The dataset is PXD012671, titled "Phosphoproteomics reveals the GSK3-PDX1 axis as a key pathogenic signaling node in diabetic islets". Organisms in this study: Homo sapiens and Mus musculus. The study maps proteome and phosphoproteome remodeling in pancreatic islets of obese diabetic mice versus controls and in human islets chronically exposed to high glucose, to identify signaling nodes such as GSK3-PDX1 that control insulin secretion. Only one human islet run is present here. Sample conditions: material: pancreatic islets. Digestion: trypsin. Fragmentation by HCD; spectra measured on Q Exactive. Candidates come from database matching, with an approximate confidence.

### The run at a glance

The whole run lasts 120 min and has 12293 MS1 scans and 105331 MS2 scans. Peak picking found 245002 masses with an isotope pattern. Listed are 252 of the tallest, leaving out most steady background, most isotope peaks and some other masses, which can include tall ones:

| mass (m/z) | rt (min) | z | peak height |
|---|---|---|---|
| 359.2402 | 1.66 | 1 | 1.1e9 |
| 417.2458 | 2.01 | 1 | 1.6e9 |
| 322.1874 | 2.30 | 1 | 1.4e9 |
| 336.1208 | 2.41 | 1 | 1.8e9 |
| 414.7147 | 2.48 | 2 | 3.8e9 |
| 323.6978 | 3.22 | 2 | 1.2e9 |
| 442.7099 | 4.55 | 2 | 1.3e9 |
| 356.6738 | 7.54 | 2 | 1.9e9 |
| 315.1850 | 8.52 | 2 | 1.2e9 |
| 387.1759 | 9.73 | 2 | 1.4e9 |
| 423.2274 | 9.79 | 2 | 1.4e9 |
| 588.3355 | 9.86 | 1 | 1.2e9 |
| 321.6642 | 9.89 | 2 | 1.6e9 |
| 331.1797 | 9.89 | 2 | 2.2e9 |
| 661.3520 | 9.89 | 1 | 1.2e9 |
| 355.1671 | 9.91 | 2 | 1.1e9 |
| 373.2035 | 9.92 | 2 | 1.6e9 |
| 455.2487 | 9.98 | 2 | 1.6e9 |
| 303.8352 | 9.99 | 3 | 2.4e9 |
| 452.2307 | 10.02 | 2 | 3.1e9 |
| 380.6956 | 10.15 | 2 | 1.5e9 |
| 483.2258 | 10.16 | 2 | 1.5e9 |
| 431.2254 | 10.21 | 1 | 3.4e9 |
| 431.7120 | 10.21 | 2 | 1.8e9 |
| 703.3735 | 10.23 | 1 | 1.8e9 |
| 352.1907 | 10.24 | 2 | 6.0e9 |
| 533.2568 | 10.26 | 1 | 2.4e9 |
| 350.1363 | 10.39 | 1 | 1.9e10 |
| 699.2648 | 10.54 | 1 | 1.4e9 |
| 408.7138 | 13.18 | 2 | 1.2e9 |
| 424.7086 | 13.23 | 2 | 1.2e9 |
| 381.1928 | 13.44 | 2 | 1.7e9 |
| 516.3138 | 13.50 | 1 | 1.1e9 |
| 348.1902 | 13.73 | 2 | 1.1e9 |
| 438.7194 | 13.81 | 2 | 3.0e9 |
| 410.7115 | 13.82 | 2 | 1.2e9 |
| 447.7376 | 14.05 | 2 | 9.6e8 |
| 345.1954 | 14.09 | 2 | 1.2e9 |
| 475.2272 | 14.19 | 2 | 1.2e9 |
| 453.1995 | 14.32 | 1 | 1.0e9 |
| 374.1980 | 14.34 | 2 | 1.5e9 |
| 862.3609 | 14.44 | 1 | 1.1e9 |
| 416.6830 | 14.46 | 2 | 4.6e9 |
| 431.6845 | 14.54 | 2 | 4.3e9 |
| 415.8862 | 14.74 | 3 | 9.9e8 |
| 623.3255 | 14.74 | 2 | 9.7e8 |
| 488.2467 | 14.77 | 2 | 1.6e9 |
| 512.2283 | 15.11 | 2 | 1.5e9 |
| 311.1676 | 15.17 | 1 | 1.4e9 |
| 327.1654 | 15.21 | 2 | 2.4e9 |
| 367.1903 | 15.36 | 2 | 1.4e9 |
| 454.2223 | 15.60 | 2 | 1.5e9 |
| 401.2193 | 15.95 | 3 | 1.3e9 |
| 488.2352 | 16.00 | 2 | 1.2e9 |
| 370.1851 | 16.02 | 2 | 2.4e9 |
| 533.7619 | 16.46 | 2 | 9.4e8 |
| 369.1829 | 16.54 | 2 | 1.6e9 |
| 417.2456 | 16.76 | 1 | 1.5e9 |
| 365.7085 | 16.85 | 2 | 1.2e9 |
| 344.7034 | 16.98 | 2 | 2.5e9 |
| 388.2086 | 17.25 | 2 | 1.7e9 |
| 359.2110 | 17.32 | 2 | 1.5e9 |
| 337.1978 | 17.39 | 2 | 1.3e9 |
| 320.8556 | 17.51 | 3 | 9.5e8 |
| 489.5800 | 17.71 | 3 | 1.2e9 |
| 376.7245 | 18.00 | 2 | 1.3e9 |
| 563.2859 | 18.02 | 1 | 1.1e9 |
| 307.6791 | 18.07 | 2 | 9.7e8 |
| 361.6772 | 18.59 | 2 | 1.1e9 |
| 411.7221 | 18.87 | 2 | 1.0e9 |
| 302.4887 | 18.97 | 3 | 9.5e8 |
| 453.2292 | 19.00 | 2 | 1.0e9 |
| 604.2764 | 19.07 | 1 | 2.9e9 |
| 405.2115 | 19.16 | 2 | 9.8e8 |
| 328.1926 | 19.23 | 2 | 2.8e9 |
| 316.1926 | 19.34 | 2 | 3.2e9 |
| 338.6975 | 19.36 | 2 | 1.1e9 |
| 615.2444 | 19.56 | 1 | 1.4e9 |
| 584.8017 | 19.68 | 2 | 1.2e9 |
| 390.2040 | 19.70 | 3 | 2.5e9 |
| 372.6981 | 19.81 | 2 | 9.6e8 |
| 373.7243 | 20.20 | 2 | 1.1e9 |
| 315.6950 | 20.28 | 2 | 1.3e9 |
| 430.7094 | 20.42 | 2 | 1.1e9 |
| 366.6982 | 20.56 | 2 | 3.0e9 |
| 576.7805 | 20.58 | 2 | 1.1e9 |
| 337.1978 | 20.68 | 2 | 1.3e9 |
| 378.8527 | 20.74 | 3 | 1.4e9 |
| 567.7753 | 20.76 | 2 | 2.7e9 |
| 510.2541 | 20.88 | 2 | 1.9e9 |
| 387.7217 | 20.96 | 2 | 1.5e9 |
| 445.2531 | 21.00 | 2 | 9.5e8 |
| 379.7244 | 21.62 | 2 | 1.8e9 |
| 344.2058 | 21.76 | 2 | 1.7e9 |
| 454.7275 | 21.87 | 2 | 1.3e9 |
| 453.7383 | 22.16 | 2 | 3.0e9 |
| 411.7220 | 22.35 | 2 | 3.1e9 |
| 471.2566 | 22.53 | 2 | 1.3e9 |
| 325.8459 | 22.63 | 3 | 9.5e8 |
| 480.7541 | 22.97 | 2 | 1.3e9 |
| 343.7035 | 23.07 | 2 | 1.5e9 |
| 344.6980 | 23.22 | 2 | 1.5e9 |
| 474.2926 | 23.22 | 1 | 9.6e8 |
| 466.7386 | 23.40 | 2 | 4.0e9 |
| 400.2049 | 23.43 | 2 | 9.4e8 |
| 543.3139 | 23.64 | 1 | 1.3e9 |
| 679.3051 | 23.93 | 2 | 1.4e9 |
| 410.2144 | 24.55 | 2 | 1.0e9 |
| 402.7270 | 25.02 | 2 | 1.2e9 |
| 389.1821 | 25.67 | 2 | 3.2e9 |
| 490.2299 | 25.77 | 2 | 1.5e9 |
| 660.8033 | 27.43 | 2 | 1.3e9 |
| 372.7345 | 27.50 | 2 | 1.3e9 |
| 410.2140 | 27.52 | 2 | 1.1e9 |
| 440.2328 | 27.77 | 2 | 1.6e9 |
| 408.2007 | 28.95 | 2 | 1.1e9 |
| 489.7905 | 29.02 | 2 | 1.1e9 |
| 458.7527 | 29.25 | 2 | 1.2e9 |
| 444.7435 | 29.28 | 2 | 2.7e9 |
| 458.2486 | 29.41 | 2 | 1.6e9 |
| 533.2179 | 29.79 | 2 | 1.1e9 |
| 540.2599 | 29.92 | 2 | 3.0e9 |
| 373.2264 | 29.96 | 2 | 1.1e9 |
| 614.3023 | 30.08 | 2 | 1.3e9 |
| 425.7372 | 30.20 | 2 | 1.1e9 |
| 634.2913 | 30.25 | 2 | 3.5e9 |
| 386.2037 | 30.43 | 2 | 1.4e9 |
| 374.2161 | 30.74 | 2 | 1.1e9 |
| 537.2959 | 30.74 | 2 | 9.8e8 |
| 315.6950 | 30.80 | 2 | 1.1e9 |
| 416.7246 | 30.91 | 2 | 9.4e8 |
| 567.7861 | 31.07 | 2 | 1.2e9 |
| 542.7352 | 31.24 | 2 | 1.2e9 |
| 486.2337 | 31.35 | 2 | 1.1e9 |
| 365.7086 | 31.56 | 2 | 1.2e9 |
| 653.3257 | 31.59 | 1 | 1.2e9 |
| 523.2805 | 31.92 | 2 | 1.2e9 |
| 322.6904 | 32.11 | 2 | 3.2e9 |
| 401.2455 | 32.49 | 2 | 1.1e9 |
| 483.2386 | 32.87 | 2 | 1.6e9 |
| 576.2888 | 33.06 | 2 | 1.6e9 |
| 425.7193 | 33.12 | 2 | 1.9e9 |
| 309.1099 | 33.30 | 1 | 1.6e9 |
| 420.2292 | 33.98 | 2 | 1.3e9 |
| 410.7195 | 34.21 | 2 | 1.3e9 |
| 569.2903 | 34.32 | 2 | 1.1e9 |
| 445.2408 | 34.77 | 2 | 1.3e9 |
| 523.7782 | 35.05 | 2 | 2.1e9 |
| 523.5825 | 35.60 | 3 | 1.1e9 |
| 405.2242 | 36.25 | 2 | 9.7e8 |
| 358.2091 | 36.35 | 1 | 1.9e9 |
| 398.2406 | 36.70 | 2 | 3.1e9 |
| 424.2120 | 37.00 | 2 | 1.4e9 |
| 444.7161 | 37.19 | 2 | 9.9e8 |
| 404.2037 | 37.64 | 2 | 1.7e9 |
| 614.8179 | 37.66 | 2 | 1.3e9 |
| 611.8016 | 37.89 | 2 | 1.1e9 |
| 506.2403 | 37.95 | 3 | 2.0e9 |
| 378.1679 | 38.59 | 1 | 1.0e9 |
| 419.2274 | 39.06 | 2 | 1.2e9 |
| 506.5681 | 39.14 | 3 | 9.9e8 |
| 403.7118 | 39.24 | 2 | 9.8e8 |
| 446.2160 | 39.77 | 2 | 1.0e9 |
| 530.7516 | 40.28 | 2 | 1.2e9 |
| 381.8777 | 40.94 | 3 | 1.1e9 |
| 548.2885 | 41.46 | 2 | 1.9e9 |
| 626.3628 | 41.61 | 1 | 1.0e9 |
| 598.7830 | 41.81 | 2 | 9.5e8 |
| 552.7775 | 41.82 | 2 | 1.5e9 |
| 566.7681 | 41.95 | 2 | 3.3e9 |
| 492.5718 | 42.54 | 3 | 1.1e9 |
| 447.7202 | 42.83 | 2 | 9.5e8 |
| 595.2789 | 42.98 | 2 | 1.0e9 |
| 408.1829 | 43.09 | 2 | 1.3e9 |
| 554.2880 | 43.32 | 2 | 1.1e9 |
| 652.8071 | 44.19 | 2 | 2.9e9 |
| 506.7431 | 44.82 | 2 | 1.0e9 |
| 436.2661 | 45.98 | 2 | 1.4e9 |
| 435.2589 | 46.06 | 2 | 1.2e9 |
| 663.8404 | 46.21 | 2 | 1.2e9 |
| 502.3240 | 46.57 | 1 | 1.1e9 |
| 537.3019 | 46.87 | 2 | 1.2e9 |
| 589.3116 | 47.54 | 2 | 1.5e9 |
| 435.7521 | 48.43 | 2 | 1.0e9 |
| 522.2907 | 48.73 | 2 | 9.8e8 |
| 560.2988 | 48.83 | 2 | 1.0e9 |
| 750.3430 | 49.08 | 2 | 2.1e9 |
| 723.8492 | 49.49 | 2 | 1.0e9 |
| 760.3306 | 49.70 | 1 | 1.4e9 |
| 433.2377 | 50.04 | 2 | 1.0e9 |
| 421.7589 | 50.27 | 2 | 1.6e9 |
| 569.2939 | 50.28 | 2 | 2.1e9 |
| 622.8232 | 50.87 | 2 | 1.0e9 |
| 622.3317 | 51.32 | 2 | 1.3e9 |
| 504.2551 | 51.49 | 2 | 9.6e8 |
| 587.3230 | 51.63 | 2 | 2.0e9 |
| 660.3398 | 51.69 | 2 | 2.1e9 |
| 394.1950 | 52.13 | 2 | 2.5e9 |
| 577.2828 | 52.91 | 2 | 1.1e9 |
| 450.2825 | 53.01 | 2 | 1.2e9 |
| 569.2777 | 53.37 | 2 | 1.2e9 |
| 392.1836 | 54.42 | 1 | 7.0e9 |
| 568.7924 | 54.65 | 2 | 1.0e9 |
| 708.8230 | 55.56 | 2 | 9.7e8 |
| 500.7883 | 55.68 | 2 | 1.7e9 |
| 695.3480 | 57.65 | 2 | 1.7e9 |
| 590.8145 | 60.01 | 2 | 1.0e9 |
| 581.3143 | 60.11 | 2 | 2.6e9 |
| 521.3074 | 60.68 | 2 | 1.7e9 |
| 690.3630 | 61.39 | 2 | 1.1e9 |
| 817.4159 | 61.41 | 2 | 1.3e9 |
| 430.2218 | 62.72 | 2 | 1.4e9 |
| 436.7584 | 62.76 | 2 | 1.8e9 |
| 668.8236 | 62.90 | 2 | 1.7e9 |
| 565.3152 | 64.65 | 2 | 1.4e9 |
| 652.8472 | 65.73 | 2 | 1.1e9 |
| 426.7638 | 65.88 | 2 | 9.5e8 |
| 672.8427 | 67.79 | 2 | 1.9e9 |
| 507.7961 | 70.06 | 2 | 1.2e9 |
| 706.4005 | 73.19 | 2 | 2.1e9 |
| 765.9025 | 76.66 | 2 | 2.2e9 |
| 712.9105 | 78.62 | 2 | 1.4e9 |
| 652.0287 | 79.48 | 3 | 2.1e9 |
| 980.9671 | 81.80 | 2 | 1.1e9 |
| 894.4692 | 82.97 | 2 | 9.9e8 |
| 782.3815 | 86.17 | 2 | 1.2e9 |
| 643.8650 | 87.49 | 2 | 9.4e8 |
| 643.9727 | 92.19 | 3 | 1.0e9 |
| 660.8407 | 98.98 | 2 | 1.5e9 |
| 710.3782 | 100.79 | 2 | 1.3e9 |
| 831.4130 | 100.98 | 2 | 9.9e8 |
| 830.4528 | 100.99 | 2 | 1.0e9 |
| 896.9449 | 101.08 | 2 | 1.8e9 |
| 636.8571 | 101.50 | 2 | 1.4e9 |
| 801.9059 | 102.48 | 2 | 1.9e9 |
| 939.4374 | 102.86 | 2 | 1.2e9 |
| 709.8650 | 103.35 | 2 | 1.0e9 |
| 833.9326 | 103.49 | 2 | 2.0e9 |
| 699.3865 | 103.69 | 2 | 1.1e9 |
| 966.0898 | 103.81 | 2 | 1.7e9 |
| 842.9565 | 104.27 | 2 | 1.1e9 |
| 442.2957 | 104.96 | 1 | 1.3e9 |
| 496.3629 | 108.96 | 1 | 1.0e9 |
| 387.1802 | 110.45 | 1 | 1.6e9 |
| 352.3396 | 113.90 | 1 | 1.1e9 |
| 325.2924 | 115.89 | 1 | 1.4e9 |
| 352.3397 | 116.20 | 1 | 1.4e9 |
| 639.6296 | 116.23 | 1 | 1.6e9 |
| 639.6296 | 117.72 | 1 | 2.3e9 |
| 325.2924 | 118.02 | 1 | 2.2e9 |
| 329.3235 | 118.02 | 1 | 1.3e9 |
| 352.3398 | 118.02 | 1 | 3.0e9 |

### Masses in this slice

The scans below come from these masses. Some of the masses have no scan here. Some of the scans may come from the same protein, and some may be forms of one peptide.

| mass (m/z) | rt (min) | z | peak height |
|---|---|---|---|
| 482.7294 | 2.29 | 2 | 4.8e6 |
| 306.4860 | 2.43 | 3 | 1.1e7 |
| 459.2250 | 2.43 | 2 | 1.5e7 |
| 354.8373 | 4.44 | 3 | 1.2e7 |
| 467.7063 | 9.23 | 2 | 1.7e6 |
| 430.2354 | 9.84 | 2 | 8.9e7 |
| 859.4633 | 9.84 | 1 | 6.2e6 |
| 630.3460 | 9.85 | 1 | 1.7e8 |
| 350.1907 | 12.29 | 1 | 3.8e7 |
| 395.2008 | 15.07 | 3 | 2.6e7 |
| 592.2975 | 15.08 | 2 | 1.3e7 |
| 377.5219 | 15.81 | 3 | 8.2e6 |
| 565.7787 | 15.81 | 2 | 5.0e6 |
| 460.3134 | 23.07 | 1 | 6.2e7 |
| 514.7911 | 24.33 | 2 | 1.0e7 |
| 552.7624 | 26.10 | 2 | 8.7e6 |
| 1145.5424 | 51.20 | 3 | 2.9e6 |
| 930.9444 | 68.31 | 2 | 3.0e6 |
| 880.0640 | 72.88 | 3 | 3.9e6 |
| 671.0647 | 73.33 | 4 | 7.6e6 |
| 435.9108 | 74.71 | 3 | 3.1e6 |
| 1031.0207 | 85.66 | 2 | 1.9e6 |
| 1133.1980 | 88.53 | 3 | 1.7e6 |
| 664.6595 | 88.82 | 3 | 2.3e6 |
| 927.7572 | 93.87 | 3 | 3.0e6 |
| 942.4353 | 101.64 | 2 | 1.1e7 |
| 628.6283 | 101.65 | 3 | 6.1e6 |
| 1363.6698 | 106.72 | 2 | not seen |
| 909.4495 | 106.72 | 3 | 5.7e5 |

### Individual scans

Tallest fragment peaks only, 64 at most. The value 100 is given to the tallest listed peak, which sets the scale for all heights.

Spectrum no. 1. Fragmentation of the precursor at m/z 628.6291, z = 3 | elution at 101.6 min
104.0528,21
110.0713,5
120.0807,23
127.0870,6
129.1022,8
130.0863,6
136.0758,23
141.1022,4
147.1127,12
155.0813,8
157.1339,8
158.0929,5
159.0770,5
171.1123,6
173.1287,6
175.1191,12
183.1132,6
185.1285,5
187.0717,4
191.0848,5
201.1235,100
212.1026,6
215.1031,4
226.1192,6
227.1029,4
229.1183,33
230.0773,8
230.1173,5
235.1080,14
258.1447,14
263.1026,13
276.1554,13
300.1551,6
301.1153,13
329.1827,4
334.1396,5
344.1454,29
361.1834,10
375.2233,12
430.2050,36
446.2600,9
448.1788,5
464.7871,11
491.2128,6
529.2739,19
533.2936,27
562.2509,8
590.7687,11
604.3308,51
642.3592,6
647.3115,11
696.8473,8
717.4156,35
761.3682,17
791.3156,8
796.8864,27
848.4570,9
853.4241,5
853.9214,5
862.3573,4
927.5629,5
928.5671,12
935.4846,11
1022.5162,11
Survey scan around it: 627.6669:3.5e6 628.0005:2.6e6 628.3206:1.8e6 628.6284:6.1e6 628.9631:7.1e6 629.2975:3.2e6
Match: DLDFANDASSMLASAVEK
Confidence in the match: very strong, 99%
Source protein: Inositol 1,4,5-trisphosphate-gated calcium channel ITPR3 (ITPR3, Q14573)
Explained peaks:
ion	m/z
a2	201.1235
y6	604.3308
y7	717.4156
b2	229.1183
b3	344.1454
y5	533.2936
immonium F	120.0807
immonium M	104.0528
y2-H2O	258.1447
internal-DF-CO	235.1080
internal-DF	263.1026
internal-AND	301.1153
y2	276.1554
y1	147.1127
y3	375.2233
y9	935.4846
y10	1022.5162
y8	848.4570
y4	446.2600
internal-ND	230.0773
y1-H2O	129.1022
internal-LA-CO	157.1339
b5	562.2509
b7	791.3156
internal-AV	171.1123
y1-NH3	130.0863
b4	491.2128
internal-AVE	300.1551
internal-AS	159.0770
internal-LA	185.1285
internal-DFA	334.1396
internal-ASAV	329.1827
internal-DA	187.0717
b8	862.3573

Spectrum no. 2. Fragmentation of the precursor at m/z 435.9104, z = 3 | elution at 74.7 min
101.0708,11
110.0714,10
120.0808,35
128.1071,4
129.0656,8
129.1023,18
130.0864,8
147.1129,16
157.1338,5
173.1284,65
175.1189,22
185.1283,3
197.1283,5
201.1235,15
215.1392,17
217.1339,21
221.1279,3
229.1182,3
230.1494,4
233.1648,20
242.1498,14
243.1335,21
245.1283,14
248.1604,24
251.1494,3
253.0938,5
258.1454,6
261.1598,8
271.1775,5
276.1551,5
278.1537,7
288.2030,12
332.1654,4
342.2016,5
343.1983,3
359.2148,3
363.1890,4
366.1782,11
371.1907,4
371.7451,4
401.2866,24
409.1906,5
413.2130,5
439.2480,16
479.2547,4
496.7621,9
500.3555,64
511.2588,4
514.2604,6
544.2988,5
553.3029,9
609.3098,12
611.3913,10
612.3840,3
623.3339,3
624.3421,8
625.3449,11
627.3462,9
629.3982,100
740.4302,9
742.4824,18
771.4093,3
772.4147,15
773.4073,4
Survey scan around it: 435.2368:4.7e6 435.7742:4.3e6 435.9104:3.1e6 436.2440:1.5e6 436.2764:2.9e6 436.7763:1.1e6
Match: SIIDHLLTHEK
Confidence in the match: very strong, 99%
Source protein: Protein DOP1B (DOP1B, Q9Y3R5)
Explained peaks:
ion	m/z
a2	173.1284
y1-H2O	129.1023
y7++	439.2480
y1	147.1129
b2	201.1235
internal-IDH	366.1782
immonium H	110.0714
y9++	553.3029
y6	740.4302
y5	627.3462
y8++	496.7621
y1-NH3	130.0864
y2-H2O	258.1454
y4	514.2604
internal-IID	342.2016
y3	413.2130
y2	276.1551
y9-H2O++	544.2988

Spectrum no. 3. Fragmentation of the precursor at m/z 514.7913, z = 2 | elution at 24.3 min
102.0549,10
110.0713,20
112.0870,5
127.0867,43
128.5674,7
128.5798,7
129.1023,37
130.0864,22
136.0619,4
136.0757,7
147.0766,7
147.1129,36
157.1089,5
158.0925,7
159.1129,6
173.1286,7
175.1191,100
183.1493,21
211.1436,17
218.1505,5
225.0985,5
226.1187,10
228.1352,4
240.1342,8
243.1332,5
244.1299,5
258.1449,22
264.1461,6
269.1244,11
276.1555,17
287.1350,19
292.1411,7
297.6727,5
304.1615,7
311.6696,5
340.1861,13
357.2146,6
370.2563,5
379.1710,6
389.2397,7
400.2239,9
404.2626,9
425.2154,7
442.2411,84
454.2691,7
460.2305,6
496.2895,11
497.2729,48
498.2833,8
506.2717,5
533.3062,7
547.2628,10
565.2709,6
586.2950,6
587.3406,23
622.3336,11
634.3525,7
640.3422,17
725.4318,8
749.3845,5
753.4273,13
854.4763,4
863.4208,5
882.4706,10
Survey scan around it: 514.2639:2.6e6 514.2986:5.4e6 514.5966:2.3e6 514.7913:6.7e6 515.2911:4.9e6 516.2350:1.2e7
Match: RVADPTLEK
Confidence in the match: very strong, 99%
Source protein: Inositol 1,4,5-trisphosphate-gated calcium channel ITPR3 (ITPR3, Q14573)
Explained peaks:
ion	m/z
b4	442.2411
y1-H2O	129.1023
y1	147.1129
y5	587.3406
y2-H2O	258.1449
y1-NH3	130.0864
b6	640.3422
y2	276.1555
b7	753.4273
b6-H2O	622.3336
b8	882.4706
immonium E	102.0549
a7	725.4318
y3	389.2397
b4-NH3	425.2154
b6-H2O++	311.6696
immonium R-NH3	112.0870
a8	854.4763

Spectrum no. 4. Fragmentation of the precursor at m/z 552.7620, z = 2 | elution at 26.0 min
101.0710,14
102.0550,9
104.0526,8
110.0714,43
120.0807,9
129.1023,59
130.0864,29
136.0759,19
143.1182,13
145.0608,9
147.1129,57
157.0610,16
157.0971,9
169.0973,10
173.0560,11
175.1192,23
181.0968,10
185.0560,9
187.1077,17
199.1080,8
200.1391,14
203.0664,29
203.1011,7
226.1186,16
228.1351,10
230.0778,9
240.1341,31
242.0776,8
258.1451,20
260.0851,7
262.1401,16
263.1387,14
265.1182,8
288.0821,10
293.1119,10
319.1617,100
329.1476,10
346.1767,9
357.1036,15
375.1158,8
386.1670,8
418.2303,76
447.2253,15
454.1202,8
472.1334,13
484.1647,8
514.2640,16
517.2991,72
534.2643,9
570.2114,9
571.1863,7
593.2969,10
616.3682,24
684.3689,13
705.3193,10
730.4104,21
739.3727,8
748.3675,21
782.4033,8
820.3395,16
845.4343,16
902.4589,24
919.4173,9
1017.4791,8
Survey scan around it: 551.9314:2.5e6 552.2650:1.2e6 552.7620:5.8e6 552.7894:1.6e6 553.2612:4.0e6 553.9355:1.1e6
Match: SN(deam)GDNVVVGDK
Confidence in the match: very strong, 99%
Source protein: Inositol 1,4,5-trisphosphate-gated calcium channel ITPR3 (ITPR3, Q14573)
Explained peaks:
ion	m/z
y3	319.1617
y4	418.2303
y5	517.2991
y1-H2O	129.1023
y1	147.1129
y1-NH3	130.0864
b2	203.0664
y6	616.3682
y9	902.4589
y7	730.4104
y8	845.4343
y2	262.1401
b4-H2O	357.1036
b5-NH3	472.1334
internal-N(deam)G	173.0560
internal-DNV	329.1476
internal-N(deam)GD	288.0821
internal-N(deam)G-CO	145.0608
internal-VG	157.0971
b2-H2O	185.0560
b6-H2O	570.2114
internal-DN	230.0778
y10	1017.4791
b3-H2O	242.0776
internal-GDNV	386.1670
b4	375.1158
b3	260.0851

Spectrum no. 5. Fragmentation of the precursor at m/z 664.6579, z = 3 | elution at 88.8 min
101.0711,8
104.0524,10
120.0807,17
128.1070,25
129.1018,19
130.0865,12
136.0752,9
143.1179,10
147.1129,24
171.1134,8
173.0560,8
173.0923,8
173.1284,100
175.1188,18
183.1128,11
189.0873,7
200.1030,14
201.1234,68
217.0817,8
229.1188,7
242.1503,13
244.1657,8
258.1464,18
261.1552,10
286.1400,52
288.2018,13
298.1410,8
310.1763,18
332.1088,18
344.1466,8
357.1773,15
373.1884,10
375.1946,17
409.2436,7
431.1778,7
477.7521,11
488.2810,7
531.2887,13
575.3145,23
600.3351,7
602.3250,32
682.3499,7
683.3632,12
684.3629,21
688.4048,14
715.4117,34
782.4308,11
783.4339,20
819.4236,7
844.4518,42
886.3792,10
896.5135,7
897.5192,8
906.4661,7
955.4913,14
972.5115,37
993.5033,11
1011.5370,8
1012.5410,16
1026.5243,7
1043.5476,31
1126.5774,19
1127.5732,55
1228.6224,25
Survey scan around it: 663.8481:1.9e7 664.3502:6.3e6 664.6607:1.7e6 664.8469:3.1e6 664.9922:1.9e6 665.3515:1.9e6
Match: IQEEEAEGISSMLSLNNK
Confidence in the match: very strong, 99%
Source protein: Inositol 1,4,5-trisphosphate-gated calcium channel ITPR3 (ITPR3, Q14573)
Explained peaks:
ion	m/z
y1	147.1129
y5	575.3145
y1-H2O	129.1018
y3	375.1946
y6	688.4048
b2	242.1503
y1-NH3	130.0865
y9	993.5033
b8	886.3792
immonium M	104.0524
y2	261.1552
immonium Q	101.0711
y13++	682.3499
y8	906.4661
y4	488.2810

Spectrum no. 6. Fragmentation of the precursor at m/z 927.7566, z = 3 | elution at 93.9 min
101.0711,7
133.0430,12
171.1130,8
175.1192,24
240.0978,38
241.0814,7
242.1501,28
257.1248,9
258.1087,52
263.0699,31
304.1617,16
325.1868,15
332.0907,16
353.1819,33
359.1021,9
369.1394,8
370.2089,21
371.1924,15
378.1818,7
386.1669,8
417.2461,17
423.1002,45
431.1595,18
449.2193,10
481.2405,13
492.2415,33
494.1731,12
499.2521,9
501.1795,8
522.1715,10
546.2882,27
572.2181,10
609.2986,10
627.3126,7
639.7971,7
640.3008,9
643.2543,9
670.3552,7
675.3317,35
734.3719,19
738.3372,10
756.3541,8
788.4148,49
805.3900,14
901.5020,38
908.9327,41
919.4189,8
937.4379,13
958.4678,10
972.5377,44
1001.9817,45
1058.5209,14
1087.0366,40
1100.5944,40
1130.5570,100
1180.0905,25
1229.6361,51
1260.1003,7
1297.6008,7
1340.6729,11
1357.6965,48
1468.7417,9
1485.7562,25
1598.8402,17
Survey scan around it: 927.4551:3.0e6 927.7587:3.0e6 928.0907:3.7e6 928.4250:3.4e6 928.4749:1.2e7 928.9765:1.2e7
Match: M(ox)DC(cam)VSGLSVPEVLEEDRELDSTER
Confidence in the match: strong, 90%
Source protein: Inositol 1,4,5-trisphosphate-gated calcium channel ITPR3 (ITPR3, Q14573)
Explained peaks:
ion	m/z
y20++	1130.5570
y17++	1001.9817
b3	423.1002
y15++	908.9327
y19++	1087.0366
y4	492.2415
b2	263.0699
y21++	1180.0905
y1	175.1192
y2	304.1617
y18++	1058.5209
a4	494.1731
immonium C(cam)	133.0430
b4	522.1715
y16++	958.4678
b3-CH4SO	359.1021
y22++	1260.1003

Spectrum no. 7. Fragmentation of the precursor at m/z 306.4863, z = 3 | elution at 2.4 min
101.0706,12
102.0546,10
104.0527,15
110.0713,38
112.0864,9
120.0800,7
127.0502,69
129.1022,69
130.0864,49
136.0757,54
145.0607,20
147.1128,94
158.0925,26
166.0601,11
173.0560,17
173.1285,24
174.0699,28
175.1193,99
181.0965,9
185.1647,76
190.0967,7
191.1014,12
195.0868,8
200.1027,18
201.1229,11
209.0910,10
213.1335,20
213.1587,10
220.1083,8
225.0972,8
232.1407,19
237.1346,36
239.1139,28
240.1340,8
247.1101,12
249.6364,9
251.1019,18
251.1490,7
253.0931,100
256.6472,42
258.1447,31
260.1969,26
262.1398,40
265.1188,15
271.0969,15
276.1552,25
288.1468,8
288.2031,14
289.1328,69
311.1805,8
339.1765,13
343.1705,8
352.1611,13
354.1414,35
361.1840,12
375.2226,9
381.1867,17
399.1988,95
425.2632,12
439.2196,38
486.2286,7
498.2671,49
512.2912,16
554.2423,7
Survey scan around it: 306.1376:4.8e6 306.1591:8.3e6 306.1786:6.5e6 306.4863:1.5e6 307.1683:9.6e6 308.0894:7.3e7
Match: ERAEAEGR
Confidence in the match: strong, 90%
Source protein: Myosin-14 (MYH14, Q7Z406)
Explained peaks:
ion	m/z
y1	175.1193
y1-NH3	158.0925
y2	232.1407
b3-H2O	339.1765
y3	361.1840
a1	102.0546
y3++	181.0965
immonium R-NH3	112.0864
y3-H2O	343.1705
b4	486.2286

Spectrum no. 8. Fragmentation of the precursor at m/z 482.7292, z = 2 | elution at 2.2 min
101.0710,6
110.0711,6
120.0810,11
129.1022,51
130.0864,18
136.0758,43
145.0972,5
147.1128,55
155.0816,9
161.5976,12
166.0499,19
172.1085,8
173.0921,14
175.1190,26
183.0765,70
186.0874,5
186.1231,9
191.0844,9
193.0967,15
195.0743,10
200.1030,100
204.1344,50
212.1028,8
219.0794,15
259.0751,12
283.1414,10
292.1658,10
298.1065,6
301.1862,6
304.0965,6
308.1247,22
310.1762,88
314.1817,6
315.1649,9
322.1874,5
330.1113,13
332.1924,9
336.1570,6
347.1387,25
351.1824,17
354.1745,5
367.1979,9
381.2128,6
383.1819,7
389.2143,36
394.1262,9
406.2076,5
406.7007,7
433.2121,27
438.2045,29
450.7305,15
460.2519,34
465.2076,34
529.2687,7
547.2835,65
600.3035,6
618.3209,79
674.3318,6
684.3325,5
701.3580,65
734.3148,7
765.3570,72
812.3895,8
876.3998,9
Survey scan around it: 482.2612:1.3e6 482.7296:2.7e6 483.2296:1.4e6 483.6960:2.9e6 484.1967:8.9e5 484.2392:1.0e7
Match: AQM(ox)ASAGQGK
Confidence in the match: very strong, 99%
Source protein: Myosin-14 (MYH14, Q7Z406)
Explained peaks:
ion	m/z
b2	200.1030
y7	618.3209
y8	765.3570
b2-NH3	183.0765
y8-CH4SO	701.3580
y6	547.2835
y1	147.1128
y1-H2O	129.1022
y2	204.1344
y4	389.2143
y5	460.2519
y9-H2O++	438.2045
b3	347.1387
y1-NH3	130.0864
y8-CH4SO++	351.1824
p-CH4SO++	450.7305
internal-M(ox)A	219.0794
b3-NH3	330.1113
b3-CH4SO	283.1414
internal-M(ox)A-CO	191.0844
y2-H2O	186.1231
y3	332.1924
y3-NH3	315.1649
a2	172.1085
y8++	383.1819
y6-H2O	529.2687
immonium Q	101.0710
y3-H2O	314.1817
internal-GQ	186.0874
b4-CH4SO	354.1745

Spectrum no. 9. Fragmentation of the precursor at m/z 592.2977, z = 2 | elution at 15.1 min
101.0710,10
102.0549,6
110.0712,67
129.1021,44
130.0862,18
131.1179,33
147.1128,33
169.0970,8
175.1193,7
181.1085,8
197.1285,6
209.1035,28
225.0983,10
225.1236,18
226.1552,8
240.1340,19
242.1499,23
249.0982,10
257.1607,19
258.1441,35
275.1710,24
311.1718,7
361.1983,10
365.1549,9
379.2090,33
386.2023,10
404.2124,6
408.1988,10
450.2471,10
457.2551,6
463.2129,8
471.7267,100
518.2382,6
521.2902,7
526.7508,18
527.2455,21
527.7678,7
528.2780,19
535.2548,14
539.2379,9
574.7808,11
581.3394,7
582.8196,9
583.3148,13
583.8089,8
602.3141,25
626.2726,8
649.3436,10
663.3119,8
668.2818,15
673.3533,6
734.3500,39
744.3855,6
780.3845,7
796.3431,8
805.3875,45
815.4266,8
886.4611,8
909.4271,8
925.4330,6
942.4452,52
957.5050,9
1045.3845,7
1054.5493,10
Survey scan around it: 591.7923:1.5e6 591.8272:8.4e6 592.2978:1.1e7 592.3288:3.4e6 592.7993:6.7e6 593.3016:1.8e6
Match: LQHAAQMEQK
Confidence in the match: very strong, 99%
Source protein: Inositol 1,4,5-trisphosphate-gated calcium channel ITPR3 (ITPR3, Q14573)
Explained peaks:
ion	m/z
y8++	471.7267
immonium H	110.0712
y8	942.4452
y7	805.3875
y1-H2O	129.1021
y6	734.3500
y2-NH3	258.1441
b3	379.2090
y1	147.1128
internal-HA	209.1035
y2	275.1710
b2	242.1499
y9-NH3++	527.2455
y2-H2O	257.1607
b2-NH3	225.1236
y1-NH3	130.0862
y9-H2O++	526.7508
y4	535.2548
immonium Q	101.0710
b4	450.2471
internal-QHAA	408.1988
b3-H2O	361.1983
y3-H2O	386.2023
b6	649.3436
b8	909.4271
internal-HA-CO	181.1085
y5	663.3119
y8-NH3++	463.2129
b7	780.3845
immonium E	102.0549
y3	404.2124
Likely co-fragmented peptide: KPAAAAAPGTAEK, 2+, precursor 591.83. Ions: b2 226.1552, b7 581.3394, y6 602.3141, y7 673.3533, y8 744.3855, y9 815.4266, y10 886.4611, y11 957.5050, y12 1054.5493

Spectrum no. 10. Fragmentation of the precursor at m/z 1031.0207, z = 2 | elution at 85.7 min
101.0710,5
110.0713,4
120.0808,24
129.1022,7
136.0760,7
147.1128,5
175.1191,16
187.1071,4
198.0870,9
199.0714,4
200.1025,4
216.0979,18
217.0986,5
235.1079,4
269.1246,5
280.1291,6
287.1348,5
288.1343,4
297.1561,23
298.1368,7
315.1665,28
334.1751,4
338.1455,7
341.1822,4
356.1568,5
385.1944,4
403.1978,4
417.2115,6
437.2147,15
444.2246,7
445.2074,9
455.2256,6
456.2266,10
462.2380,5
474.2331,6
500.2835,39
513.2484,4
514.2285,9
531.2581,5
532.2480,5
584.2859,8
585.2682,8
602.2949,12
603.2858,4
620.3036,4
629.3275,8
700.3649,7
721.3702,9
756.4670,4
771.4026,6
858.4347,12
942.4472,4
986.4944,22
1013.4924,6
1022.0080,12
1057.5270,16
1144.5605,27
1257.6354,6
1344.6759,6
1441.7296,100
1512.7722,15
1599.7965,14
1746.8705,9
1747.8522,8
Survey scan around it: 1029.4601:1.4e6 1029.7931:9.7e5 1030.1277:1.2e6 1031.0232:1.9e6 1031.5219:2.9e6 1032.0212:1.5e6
Match: QSVFSAPSLSAGASAAEPLDR
Confidence in the match: very strong, 99%
Source protein: Inositol 1,4,5-trisphosphate-gated calcium channel ITPR3 (ITPR3, Q14573)
Explained peaks:
ion	m/z
y15	1441.7296
y4	500.2835
b3	315.1665
y12	1144.5605
immonium F	120.0808
b3-H2O	297.1561
y10	986.4944
b2	216.0979
y1	175.1191
y11	1057.5270
y16	1512.7722
y17	1599.7965
y8	858.4347
b6-H2O	602.2949
p-H2O++	1022.0080
b2-H2O	198.0870
b4-NH3	445.2074
y18	1746.8705
y15++	721.3702
y5	629.3275
y6	700.3649
b4-H2O	444.2246
b3-NH3	298.1368
y14	1344.6759
y7	771.4026
y13	1257.6354
b4	462.2380
internal-FS-H2O	217.0986
a1	101.0710
internal-SAGA	287.1348
b5-H2O	531.2581
b6-NH3	603.2858
b6	620.3036
internal-AGA	200.1025
internal-FSAP	403.1978
internal-SVF	334.1751
internal-FS	235.1079
b2-NH3	199.0714
internal-SV	187.1071

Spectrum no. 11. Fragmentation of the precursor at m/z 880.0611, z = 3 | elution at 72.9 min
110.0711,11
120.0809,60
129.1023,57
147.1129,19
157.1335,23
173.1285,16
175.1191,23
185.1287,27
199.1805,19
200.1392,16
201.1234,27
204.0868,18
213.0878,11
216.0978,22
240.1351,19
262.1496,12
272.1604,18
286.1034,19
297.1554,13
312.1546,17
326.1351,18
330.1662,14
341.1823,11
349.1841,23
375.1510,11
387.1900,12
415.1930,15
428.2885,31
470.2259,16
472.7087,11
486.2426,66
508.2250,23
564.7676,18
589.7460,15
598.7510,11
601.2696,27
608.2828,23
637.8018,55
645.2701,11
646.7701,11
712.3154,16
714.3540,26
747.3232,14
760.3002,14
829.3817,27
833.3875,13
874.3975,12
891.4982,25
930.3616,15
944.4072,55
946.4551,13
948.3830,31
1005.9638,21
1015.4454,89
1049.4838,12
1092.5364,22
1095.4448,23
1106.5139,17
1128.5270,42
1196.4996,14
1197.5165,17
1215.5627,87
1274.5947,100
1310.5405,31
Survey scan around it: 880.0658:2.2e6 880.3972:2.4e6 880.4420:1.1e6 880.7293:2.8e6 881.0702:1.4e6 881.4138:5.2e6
Match: KEEEEDSTFTNISLADDIDHSSR
Confidence in the match: very strong, 99%
Source protein: Isoform 2 of Short coiled-coil protein (SCOC, Q9UIL1-2) (or a close relative)
Explained peaks:
ion	m/z
y9	1015.4454
y11	1215.5627
y4	486.2426
immonium F	120.0809
y8	944.4072
y10	1128.5270
b11	1310.5405
b8	948.3830
y7	829.3817
y5	601.2696
internal-IS	201.1234
internal-LA	185.1287
y6	714.3540
internal-LA-CO	157.1335
y3	349.1841
b9	1095.4448
y9++	508.2250
y11++	608.2828
y1	175.1191
internal-TN	216.0978
b2-H2O	240.1351
y10++	564.7676
internal-SLA	272.1604
internal-IS-CO	173.1285
b12++	712.3154
y7++	415.1930
b10-H2O++	589.7460
b8-H2O	930.3616
b6	760.3002
b13-NH3++	747.3232
b10	1196.4996
y2	262.1496
b3	387.1900
b11-H2O++	646.7701
y8++	472.7087
immonium H	110.0711
b5	645.2701
b10++	598.7510

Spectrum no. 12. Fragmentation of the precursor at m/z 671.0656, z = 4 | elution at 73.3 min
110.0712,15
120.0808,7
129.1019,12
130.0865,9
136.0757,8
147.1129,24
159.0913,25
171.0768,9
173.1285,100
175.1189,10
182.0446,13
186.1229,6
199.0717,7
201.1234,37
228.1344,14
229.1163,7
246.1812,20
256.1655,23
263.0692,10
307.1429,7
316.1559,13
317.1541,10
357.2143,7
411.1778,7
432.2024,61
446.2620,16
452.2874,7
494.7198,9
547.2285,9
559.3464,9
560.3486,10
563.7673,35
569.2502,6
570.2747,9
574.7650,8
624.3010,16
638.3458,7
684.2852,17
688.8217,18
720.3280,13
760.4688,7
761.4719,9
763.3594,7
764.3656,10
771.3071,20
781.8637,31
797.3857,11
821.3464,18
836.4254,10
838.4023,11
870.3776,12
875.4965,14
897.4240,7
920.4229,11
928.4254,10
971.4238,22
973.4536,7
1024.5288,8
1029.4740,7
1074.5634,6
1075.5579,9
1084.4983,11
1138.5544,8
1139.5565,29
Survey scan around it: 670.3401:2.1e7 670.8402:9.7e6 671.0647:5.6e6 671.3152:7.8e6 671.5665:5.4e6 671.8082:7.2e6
Match: QSATSATSSNALWEVEVVHHDPC(cam)R
Confidence in the match: strong, 90%
Source protein: Inositol 1,4,5-trisphosphate-gated calcium channel ITPR3 (ITPR3, Q14573)
Explained peaks:
ion	m/z
y3	432.2024
y12++	781.8637
immonium W	159.0913
y6	821.3464
y11++	688.8217
y5	684.2852
y10++	624.3010
immonium H	110.0712
y13++	838.4023
y7	920.4229
y1	175.1189
y4	547.2285
y9++	574.7650
y6++	411.1778
b2-NH3	199.0717

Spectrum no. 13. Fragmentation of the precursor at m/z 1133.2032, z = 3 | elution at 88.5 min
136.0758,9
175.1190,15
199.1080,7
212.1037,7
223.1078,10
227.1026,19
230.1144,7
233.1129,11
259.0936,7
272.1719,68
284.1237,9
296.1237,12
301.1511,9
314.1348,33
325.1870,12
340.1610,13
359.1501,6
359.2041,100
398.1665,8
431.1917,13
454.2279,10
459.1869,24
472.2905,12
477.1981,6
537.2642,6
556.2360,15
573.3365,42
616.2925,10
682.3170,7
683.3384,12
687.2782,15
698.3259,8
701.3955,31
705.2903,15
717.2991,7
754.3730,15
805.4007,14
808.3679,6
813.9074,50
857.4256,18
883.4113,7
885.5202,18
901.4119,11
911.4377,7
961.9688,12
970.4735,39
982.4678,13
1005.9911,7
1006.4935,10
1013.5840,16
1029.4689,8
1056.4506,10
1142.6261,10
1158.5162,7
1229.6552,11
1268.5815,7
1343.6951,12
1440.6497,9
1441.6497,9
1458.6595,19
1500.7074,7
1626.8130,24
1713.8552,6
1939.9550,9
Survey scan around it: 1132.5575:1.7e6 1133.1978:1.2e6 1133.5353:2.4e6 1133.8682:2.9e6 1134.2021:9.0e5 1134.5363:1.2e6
Match: EPSYPMPVQETQAPESPGENSEQALQTLSPR
Confidence in the match: very strong, 99%
Source protein: Mitochondrial antiviral-signaling protein (MAVS, Q7Z434)
Explained peaks:
ion	m/z
y3	359.2041
y2	272.1719
y15++	813.9074
y5	573.3365
y18++	970.4735
b3	314.1348
y6	701.3955
y15	1626.8130
b4-H2O	459.1869
b2	227.1026
b13	1458.6595
y8	885.5202
y16++	857.4256
y9	1013.5840
b6	705.2903
y1	175.1190
b6-H2O	687.2782
b5-H2O	556.2360
y15-NH3++	805.4007
y4	472.2905
y18-NH3++	961.9688
internal-PVQETQ	683.3384
b3-H2O	296.1237
internal-PVQ	325.1870
y12	1343.6951
y11	1229.6552
b8	901.4119
y10	1142.6261
internal-PVQE	454.2279
y19++ M+1	1006.4935
y18	1939.9550
b13-H2O M+1	1441.6497
immonium Y	136.0758
internal-PGE	284.1237
internal-TQA	301.1511
b13-H2O	1440.6497
internal-PGEN	398.1665
b9	1029.4689
internal-TQ-H2O	212.1037
y19++	1005.9911
internal-TQ	230.1144
a2	199.1080
b10	1158.5162
b8-H2O	883.4113
y16	1713.8552
b4	477.1981

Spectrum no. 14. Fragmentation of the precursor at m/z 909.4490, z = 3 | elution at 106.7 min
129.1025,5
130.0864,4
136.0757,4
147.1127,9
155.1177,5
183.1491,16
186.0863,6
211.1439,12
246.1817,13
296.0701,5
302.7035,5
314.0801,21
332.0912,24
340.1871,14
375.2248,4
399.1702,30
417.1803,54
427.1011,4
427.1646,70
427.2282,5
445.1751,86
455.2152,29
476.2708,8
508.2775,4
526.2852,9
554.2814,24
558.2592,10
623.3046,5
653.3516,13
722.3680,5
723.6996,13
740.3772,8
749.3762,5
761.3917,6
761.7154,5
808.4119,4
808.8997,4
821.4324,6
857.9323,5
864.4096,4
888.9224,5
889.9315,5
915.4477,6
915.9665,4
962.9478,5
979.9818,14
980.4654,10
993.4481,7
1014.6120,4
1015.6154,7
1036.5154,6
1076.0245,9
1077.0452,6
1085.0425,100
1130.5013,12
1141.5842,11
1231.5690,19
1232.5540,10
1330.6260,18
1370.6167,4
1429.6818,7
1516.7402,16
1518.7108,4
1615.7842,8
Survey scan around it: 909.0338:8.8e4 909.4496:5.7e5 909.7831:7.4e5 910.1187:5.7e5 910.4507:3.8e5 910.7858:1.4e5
Match: C(pyrocam)TSLLPLEDVVSVVTHEDC(cam)ITEVK
Confidence in the match: moderate, 70%
Competing matches: something else, very weak, 30%
Source protein: Inositol 1,4,5-trisphosphate-gated calcium channel ITPR3 (ITPR3, Q14573), if the peptide is right
Explained peaks:
ion	m/z
y19++	1085.0425
b4	445.1751
b4-H2O	427.1646
a4	417.1803
internal-PLED	455.2152
internal-PLEDV	554.2814
b3	332.0912
b3-H2O	314.0801
y10	1231.5690
y11	1330.6260
y13	1516.7402
internal-LP-CO	183.1491
y17++	979.9818
internal-PLE	340.1871
internal-PLEDVV	653.3516
y2	246.1817
y9	1130.5013
internal-LP	211.1439
y20++	1141.5842
b18-H2O++	980.4654
b5	558.2592
y19-H2O++	1076.0245
y1	147.1127
y14	1615.7842
y4	476.2708
y8	993.4481
y12	1429.6818
y18++	1036.5154
y16++	915.4477
y6	749.3762
y1-H2O	129.1025
y15++	857.9323
y7	864.4096
y3	375.2248
y1-NH3	130.0864
y14++	808.4119

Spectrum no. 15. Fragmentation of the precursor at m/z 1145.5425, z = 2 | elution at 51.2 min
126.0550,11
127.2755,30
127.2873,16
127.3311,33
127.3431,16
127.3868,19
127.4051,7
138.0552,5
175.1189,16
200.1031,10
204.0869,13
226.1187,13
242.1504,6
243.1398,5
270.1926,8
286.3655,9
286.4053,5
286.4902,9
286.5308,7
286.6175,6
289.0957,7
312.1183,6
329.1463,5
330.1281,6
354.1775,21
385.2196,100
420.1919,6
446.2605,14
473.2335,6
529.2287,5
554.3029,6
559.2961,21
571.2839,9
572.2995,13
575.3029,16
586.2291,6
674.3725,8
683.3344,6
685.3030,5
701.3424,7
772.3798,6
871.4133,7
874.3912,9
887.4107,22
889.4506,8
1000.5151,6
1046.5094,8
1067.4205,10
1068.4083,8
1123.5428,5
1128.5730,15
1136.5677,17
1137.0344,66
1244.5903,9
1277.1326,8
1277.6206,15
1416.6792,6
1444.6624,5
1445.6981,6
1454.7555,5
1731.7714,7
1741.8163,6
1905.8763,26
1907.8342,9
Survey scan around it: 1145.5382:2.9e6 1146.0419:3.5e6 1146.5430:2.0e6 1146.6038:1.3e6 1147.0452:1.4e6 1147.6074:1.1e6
Match: RLDGESSELQEQMVEQQQR
Confidence in the match: strong, 90%
Source protein: Myosin-14 (MYH14, Q7Z406)
Explained peaks:
ion	m/z
b3	385.2196
p-NH3++	1137.0344
y16	1905.8763
y4	559.2961
y1	175.1189
b5	571.2839
b8	874.3912
b11	1244.5903
b2	270.1926
y8	1046.5094
b15	1731.7714
y11	1416.6792
Likely co-fragmented peptide: AQEEAPQQPEAAAAVTTPVTPAGHGHPEANSNEK, 3+, precursor 1145.55. Ions: b2 200.1031, b3 329.1463, b5 529.2287, y14 1444.6624, y17 1741.8163

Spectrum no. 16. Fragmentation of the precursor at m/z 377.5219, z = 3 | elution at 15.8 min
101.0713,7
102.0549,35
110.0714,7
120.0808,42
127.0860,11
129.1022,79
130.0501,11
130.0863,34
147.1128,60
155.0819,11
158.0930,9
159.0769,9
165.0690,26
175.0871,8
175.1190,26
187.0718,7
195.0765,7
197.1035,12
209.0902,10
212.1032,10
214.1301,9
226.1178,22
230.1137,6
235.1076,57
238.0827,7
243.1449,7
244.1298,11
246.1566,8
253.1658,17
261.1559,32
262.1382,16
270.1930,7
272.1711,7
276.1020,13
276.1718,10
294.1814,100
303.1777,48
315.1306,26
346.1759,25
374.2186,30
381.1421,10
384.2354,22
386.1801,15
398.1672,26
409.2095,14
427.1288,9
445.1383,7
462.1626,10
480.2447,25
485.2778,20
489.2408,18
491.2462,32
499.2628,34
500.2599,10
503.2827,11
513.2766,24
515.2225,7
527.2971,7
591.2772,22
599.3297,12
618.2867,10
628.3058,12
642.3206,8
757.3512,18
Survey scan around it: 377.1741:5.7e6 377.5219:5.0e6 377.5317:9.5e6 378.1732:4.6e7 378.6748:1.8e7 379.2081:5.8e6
Match: GRLGEEDAGAR
Confidence in the match: very strong, 99%
Source protein: Myosin-14 (MYH14, Q7Z406)
Explained peaks:
ion	m/z
y3	303.1777
immonium E	102.0549
y4	374.2186
y1	175.1190
b5	513.2766
b4	384.2354
b7	757.3512
y5	489.2408
b2-NH3	197.1035
y6	618.2867
b2	214.1301
y1-NH3	158.0930
y2	246.1566
b6	642.3206

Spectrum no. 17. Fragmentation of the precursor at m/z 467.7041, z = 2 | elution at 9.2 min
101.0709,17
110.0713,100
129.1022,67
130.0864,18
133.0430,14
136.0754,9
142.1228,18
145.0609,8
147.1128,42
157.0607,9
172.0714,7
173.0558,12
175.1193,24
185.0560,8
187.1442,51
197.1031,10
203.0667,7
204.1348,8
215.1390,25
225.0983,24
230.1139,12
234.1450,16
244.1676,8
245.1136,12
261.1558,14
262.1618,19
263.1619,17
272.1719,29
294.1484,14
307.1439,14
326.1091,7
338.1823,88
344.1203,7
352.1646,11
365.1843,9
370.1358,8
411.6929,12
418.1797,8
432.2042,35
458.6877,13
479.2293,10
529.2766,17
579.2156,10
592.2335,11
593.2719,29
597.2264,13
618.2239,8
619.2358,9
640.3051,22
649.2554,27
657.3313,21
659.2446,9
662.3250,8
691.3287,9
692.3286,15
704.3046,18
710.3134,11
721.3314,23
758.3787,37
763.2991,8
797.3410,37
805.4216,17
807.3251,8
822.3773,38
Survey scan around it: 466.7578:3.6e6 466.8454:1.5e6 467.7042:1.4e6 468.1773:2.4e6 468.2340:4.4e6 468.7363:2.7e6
Match: HSQEDYR
Confidence in the match: strong, 95%
Source protein: Inositol 1,4,5-trisphosphate-gated calcium channel ITPR3 (ITPR3, Q14573)
Explained peaks:
ion	m/z
immonium H	110.0713
y2	338.1823
y6	797.3410
y1	175.1193
b2	225.0983
immonium Q	101.0709
b5	597.2264
y5	710.3134
b5-H2O	579.2156
a2	197.1031
immonium Y	136.0754
Likely co-fragmented peptide: ITQNNAM(ox)K, 2+, precursor 468.23. Ions: y1 147.1128, b2 215.1390, y2 294.1484, y3 365.1843, y4 479.2293, y5 593.2719, y6 721.3314, y7 822.3773

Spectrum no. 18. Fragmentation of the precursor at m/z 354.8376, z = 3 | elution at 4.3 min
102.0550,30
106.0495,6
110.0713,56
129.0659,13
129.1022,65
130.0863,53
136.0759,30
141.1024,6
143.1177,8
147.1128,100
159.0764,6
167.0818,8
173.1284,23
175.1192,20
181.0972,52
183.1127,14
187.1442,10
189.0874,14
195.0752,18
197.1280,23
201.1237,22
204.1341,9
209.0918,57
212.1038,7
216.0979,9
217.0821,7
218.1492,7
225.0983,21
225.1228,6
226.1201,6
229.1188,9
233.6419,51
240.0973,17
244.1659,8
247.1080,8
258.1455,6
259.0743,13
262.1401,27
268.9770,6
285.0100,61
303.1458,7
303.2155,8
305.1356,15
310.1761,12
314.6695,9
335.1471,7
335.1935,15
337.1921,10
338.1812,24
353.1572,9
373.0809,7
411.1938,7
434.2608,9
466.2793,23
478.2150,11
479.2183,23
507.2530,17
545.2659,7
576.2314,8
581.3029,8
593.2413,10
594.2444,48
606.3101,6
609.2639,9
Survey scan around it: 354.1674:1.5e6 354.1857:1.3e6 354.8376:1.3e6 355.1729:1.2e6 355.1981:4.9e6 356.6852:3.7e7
Relative to scan 17, this peptide measures about 128.10 Da heavier. Shared peaks include scan 17's b2. Moved by the same mass: that scan's y1 to 303.2155 (y2 here), y2 to 466.2793 (y3 here).
Match: HSQEDYRK
Confidence in the match: very strong, 99%
Source protein: Inositol 1,4,5-trisphosphate-gated calcium channel ITPR3 (ITPR3, Q14573)
Explained peaks:
ion	m/z
y1	147.1128
y1-H2O	129.1022
immonium H	110.0713
y1-NH3	130.0863
y3++	233.6419
immonium Y	136.0759
immonium E	102.0550
y3	466.2793
b2	225.0983
b3	353.1572
y2	303.2155
y4	581.3029
y6-NH3++	411.1938
b3-H2O	335.1471

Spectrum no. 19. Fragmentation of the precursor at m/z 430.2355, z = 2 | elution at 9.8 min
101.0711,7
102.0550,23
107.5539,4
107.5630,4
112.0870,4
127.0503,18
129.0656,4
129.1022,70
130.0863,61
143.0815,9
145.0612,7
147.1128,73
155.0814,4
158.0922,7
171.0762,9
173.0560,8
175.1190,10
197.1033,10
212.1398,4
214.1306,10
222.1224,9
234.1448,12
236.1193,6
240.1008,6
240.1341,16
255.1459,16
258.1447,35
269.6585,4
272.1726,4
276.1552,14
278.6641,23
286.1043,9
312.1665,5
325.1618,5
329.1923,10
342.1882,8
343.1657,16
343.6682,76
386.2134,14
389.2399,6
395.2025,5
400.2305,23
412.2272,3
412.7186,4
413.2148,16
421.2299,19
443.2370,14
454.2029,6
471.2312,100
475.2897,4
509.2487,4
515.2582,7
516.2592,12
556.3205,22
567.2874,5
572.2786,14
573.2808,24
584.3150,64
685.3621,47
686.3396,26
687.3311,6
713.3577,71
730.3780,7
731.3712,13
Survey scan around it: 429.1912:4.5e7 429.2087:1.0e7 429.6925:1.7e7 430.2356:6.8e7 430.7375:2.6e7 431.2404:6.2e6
Match: GRQELEK
Confidence in the match: strong, 95%
Source protein: Myosin-14 (MYH14, Q7Z406)
Explained peaks:
ion	m/z
b4	471.2312
y1	147.1128
b6	713.3577
y1-H2O	129.1022
b5	584.3150
y1-NH3	130.0863
a6	685.3621
y2-H2O	258.1447
immonium E	102.0550
a5	556.3205
p-H2O++	421.2299
y2	276.1552
a4	443.2370
b2	214.1306
b2-NH3	197.1033
b3	342.1882
immonium Q	101.0711
b4++	236.1193
b4-NH3	454.2029
y3	389.2399
b5-NH3	567.2874
b3-NH3	325.1618
immonium R-NH3	112.0870

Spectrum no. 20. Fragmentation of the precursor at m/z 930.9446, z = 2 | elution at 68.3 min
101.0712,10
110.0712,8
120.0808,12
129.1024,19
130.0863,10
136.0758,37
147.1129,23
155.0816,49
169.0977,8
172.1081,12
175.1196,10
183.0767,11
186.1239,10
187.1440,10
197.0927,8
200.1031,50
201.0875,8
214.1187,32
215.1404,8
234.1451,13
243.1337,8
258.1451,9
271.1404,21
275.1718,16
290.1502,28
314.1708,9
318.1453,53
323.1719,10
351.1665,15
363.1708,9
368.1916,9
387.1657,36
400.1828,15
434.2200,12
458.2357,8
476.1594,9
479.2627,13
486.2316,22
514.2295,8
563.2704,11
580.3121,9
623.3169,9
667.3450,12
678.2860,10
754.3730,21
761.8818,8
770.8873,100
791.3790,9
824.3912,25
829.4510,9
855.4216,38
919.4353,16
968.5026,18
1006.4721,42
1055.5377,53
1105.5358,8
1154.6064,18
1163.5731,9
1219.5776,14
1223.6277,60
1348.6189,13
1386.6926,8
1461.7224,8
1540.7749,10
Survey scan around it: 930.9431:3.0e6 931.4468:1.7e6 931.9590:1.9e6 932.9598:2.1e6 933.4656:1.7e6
Match: AQAELENVSGALN(deam)EAESK
Confidence in the match: very strong, 99%
Source protein: Myosin-14 (MYH14, Q7Z406)
Explained peaks:
ion	m/z
b2	200.1031
y10	1006.4721
b8	855.4216
y1	147.1129
b3	271.1404
y1-H2O	129.1024
y9	919.4353
b4	400.1828
y12	1219.5776
y2	234.1451
y13	1348.6189
a2	172.1081
y4	434.2200
y5	563.2704
b2-NH3	183.0767
y1-NH3	130.0863
immonium Q	101.0712
y6	678.2860
y7	791.3790
internal-AEL	314.1708
y14	1461.7224
y11	1105.5358

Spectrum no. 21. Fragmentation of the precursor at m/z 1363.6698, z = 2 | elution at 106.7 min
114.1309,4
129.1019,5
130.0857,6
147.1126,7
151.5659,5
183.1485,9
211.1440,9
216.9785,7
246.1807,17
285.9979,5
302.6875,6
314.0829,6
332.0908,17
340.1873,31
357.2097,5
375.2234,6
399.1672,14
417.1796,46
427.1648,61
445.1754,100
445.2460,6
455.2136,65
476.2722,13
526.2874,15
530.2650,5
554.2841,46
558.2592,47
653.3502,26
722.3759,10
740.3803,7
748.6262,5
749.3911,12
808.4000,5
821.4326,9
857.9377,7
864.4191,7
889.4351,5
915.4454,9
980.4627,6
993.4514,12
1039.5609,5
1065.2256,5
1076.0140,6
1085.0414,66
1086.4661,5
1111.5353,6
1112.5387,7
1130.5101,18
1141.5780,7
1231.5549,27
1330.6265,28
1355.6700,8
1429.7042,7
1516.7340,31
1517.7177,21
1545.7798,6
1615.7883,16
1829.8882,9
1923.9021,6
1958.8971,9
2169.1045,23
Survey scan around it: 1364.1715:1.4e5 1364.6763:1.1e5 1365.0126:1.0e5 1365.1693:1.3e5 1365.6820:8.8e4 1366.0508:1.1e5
Match: C(pyrocam)TSLLPLEDVVSVVTHEDC(cam)ITEVK
Confidence in the match: moderate, 70%
Competing matches: something else, very weak, 30%
Source protein: Inositol 1,4,5-trisphosphate-gated calcium channel ITPR3 (ITPR3, Q14573), if the peptide is right
Explained peaks:
ion	m/z
b4	445.1754
y19++	1085.0414
internal-PLED	455.2136
b4-H2O	427.1648
b5	558.2592
internal-PLEDV	554.2841
a4	417.1796
y13	1516.7340
internal-PLE	340.1873
y11	1330.6265
y10	1231.5549
internal-PLEDVV	653.3502
y19	2169.1045
y9	1130.5101
y2	246.1807
b3	332.0908
y14	1615.7883
y4	476.2722
y6	749.3911
y8	993.4514
y16++	915.4454
internal-LP	211.1440
internal-LP-CO	183.1485
y16	1829.8882
y7	864.4191
y20++	1141.5780
b10 M+1	1112.5387
y1	147.1126
y15++	857.9377
y12	1429.7042
y1-NH3	130.0857
y3	375.2234
b3-H2O	314.0829
b10	1111.5353
b18-H2O++	980.4627
y3-H2O	357.2097
y1-H2O	129.1019
a5	530.2650
y14++	808.4000

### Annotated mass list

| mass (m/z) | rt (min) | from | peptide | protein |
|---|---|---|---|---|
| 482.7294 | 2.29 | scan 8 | AQM(ox)ASAGQGK | MYH14 |
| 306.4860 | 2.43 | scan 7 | ERAEAEGR | MYH14 |
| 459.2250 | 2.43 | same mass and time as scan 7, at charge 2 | ERAEAEGR | MYH14 |
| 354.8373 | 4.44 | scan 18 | HSQEDYRK | ITPR3 |
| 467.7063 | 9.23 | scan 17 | HSQEDYR | ITPR3 |
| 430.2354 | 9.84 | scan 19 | GRQELEK | MYH14 |
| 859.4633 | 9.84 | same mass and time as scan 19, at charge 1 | GRQELEK | MYH14 |
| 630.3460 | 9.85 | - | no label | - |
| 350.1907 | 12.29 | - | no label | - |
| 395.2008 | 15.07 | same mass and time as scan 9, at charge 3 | LQHAAQMEQK | ITPR3 |
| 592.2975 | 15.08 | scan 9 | LQHAAQMEQK | ITPR3 |
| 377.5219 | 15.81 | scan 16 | GRLGEEDAGAR | MYH14 |
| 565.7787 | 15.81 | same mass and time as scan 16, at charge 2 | GRLGEEDAGAR | MYH14 |
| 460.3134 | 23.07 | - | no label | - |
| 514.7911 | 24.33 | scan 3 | RVADPTLEK | ITPR3 |
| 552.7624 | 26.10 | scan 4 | SN(deam)GDNVVVGDK | ITPR3 |
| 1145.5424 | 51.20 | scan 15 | RLDGESSELQEQMVEQQQR | MYH14 |
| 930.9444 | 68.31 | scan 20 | AQAELENVSGALN(deam)EAESK | MYH14 |
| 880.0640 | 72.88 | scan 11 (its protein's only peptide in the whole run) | KEEEEDSTFTNISLADDIDHSSR | SCOC (or a close relative) (rests on one peptide) |
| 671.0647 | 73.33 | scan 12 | QSATSATSSNALWEVEVVHHDPC(cam)R | ITPR3 |
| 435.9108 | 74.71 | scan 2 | SIIDHLLTHEK | DOP1B |
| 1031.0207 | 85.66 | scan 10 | QSVFSAPSLSAGASAAEPLDR | ITPR3 |
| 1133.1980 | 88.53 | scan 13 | EPSYPMPVQETQAPESPGENSEQALQTLSPR | MAVS |
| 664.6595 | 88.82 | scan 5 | IQEEEAEGISSMLSLNNK | ITPR3 |
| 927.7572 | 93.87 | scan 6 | M(ox)DC(cam)VSGLSVPEVLEEDRELDSTER | ITPR3 |
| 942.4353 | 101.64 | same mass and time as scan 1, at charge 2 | DLDFANDASSMLASAVEK | ITPR3 |
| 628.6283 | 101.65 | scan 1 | DLDFANDASSMLASAVEK | ITPR3 |
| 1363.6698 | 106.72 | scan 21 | C(pyrocam)TSLLPLEDVVSVVTHEDC(cam)ITEVK (uncertain) | ITPR3, if the peptide is right |
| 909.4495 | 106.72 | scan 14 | C(pyrocam)TSLLPLEDVVSVVTHEDC(cam)ITEVK (uncertain) | ITPR3, if the peptide is right |

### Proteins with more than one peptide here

- Scans 1, 3, 4, 5, 6, 9, 10, 12, 17 and 18: 10 peptides of Inositol 1,4,5-trisphosphate-gated calcium channel ITPR3 (ITPR3, Q14573). These scans cover residues 93-102, 172-182, 271-294, 441-458, 562-569, 933-953, 1458-1466, 2077-2094 and 2430-2453 of its 2671 residues. Scans 14 and 21 may belong here too.
- Scans 7, 8, 15, 16, 19 and 20: 6 peptides of Myosin-14 (MYH14, Q7Z406). These scans cover residues 1066-1072, 1076-1094, 1302-1319, 1489-1496, 1648-1657 and 1816-1826 of its 1995 residues.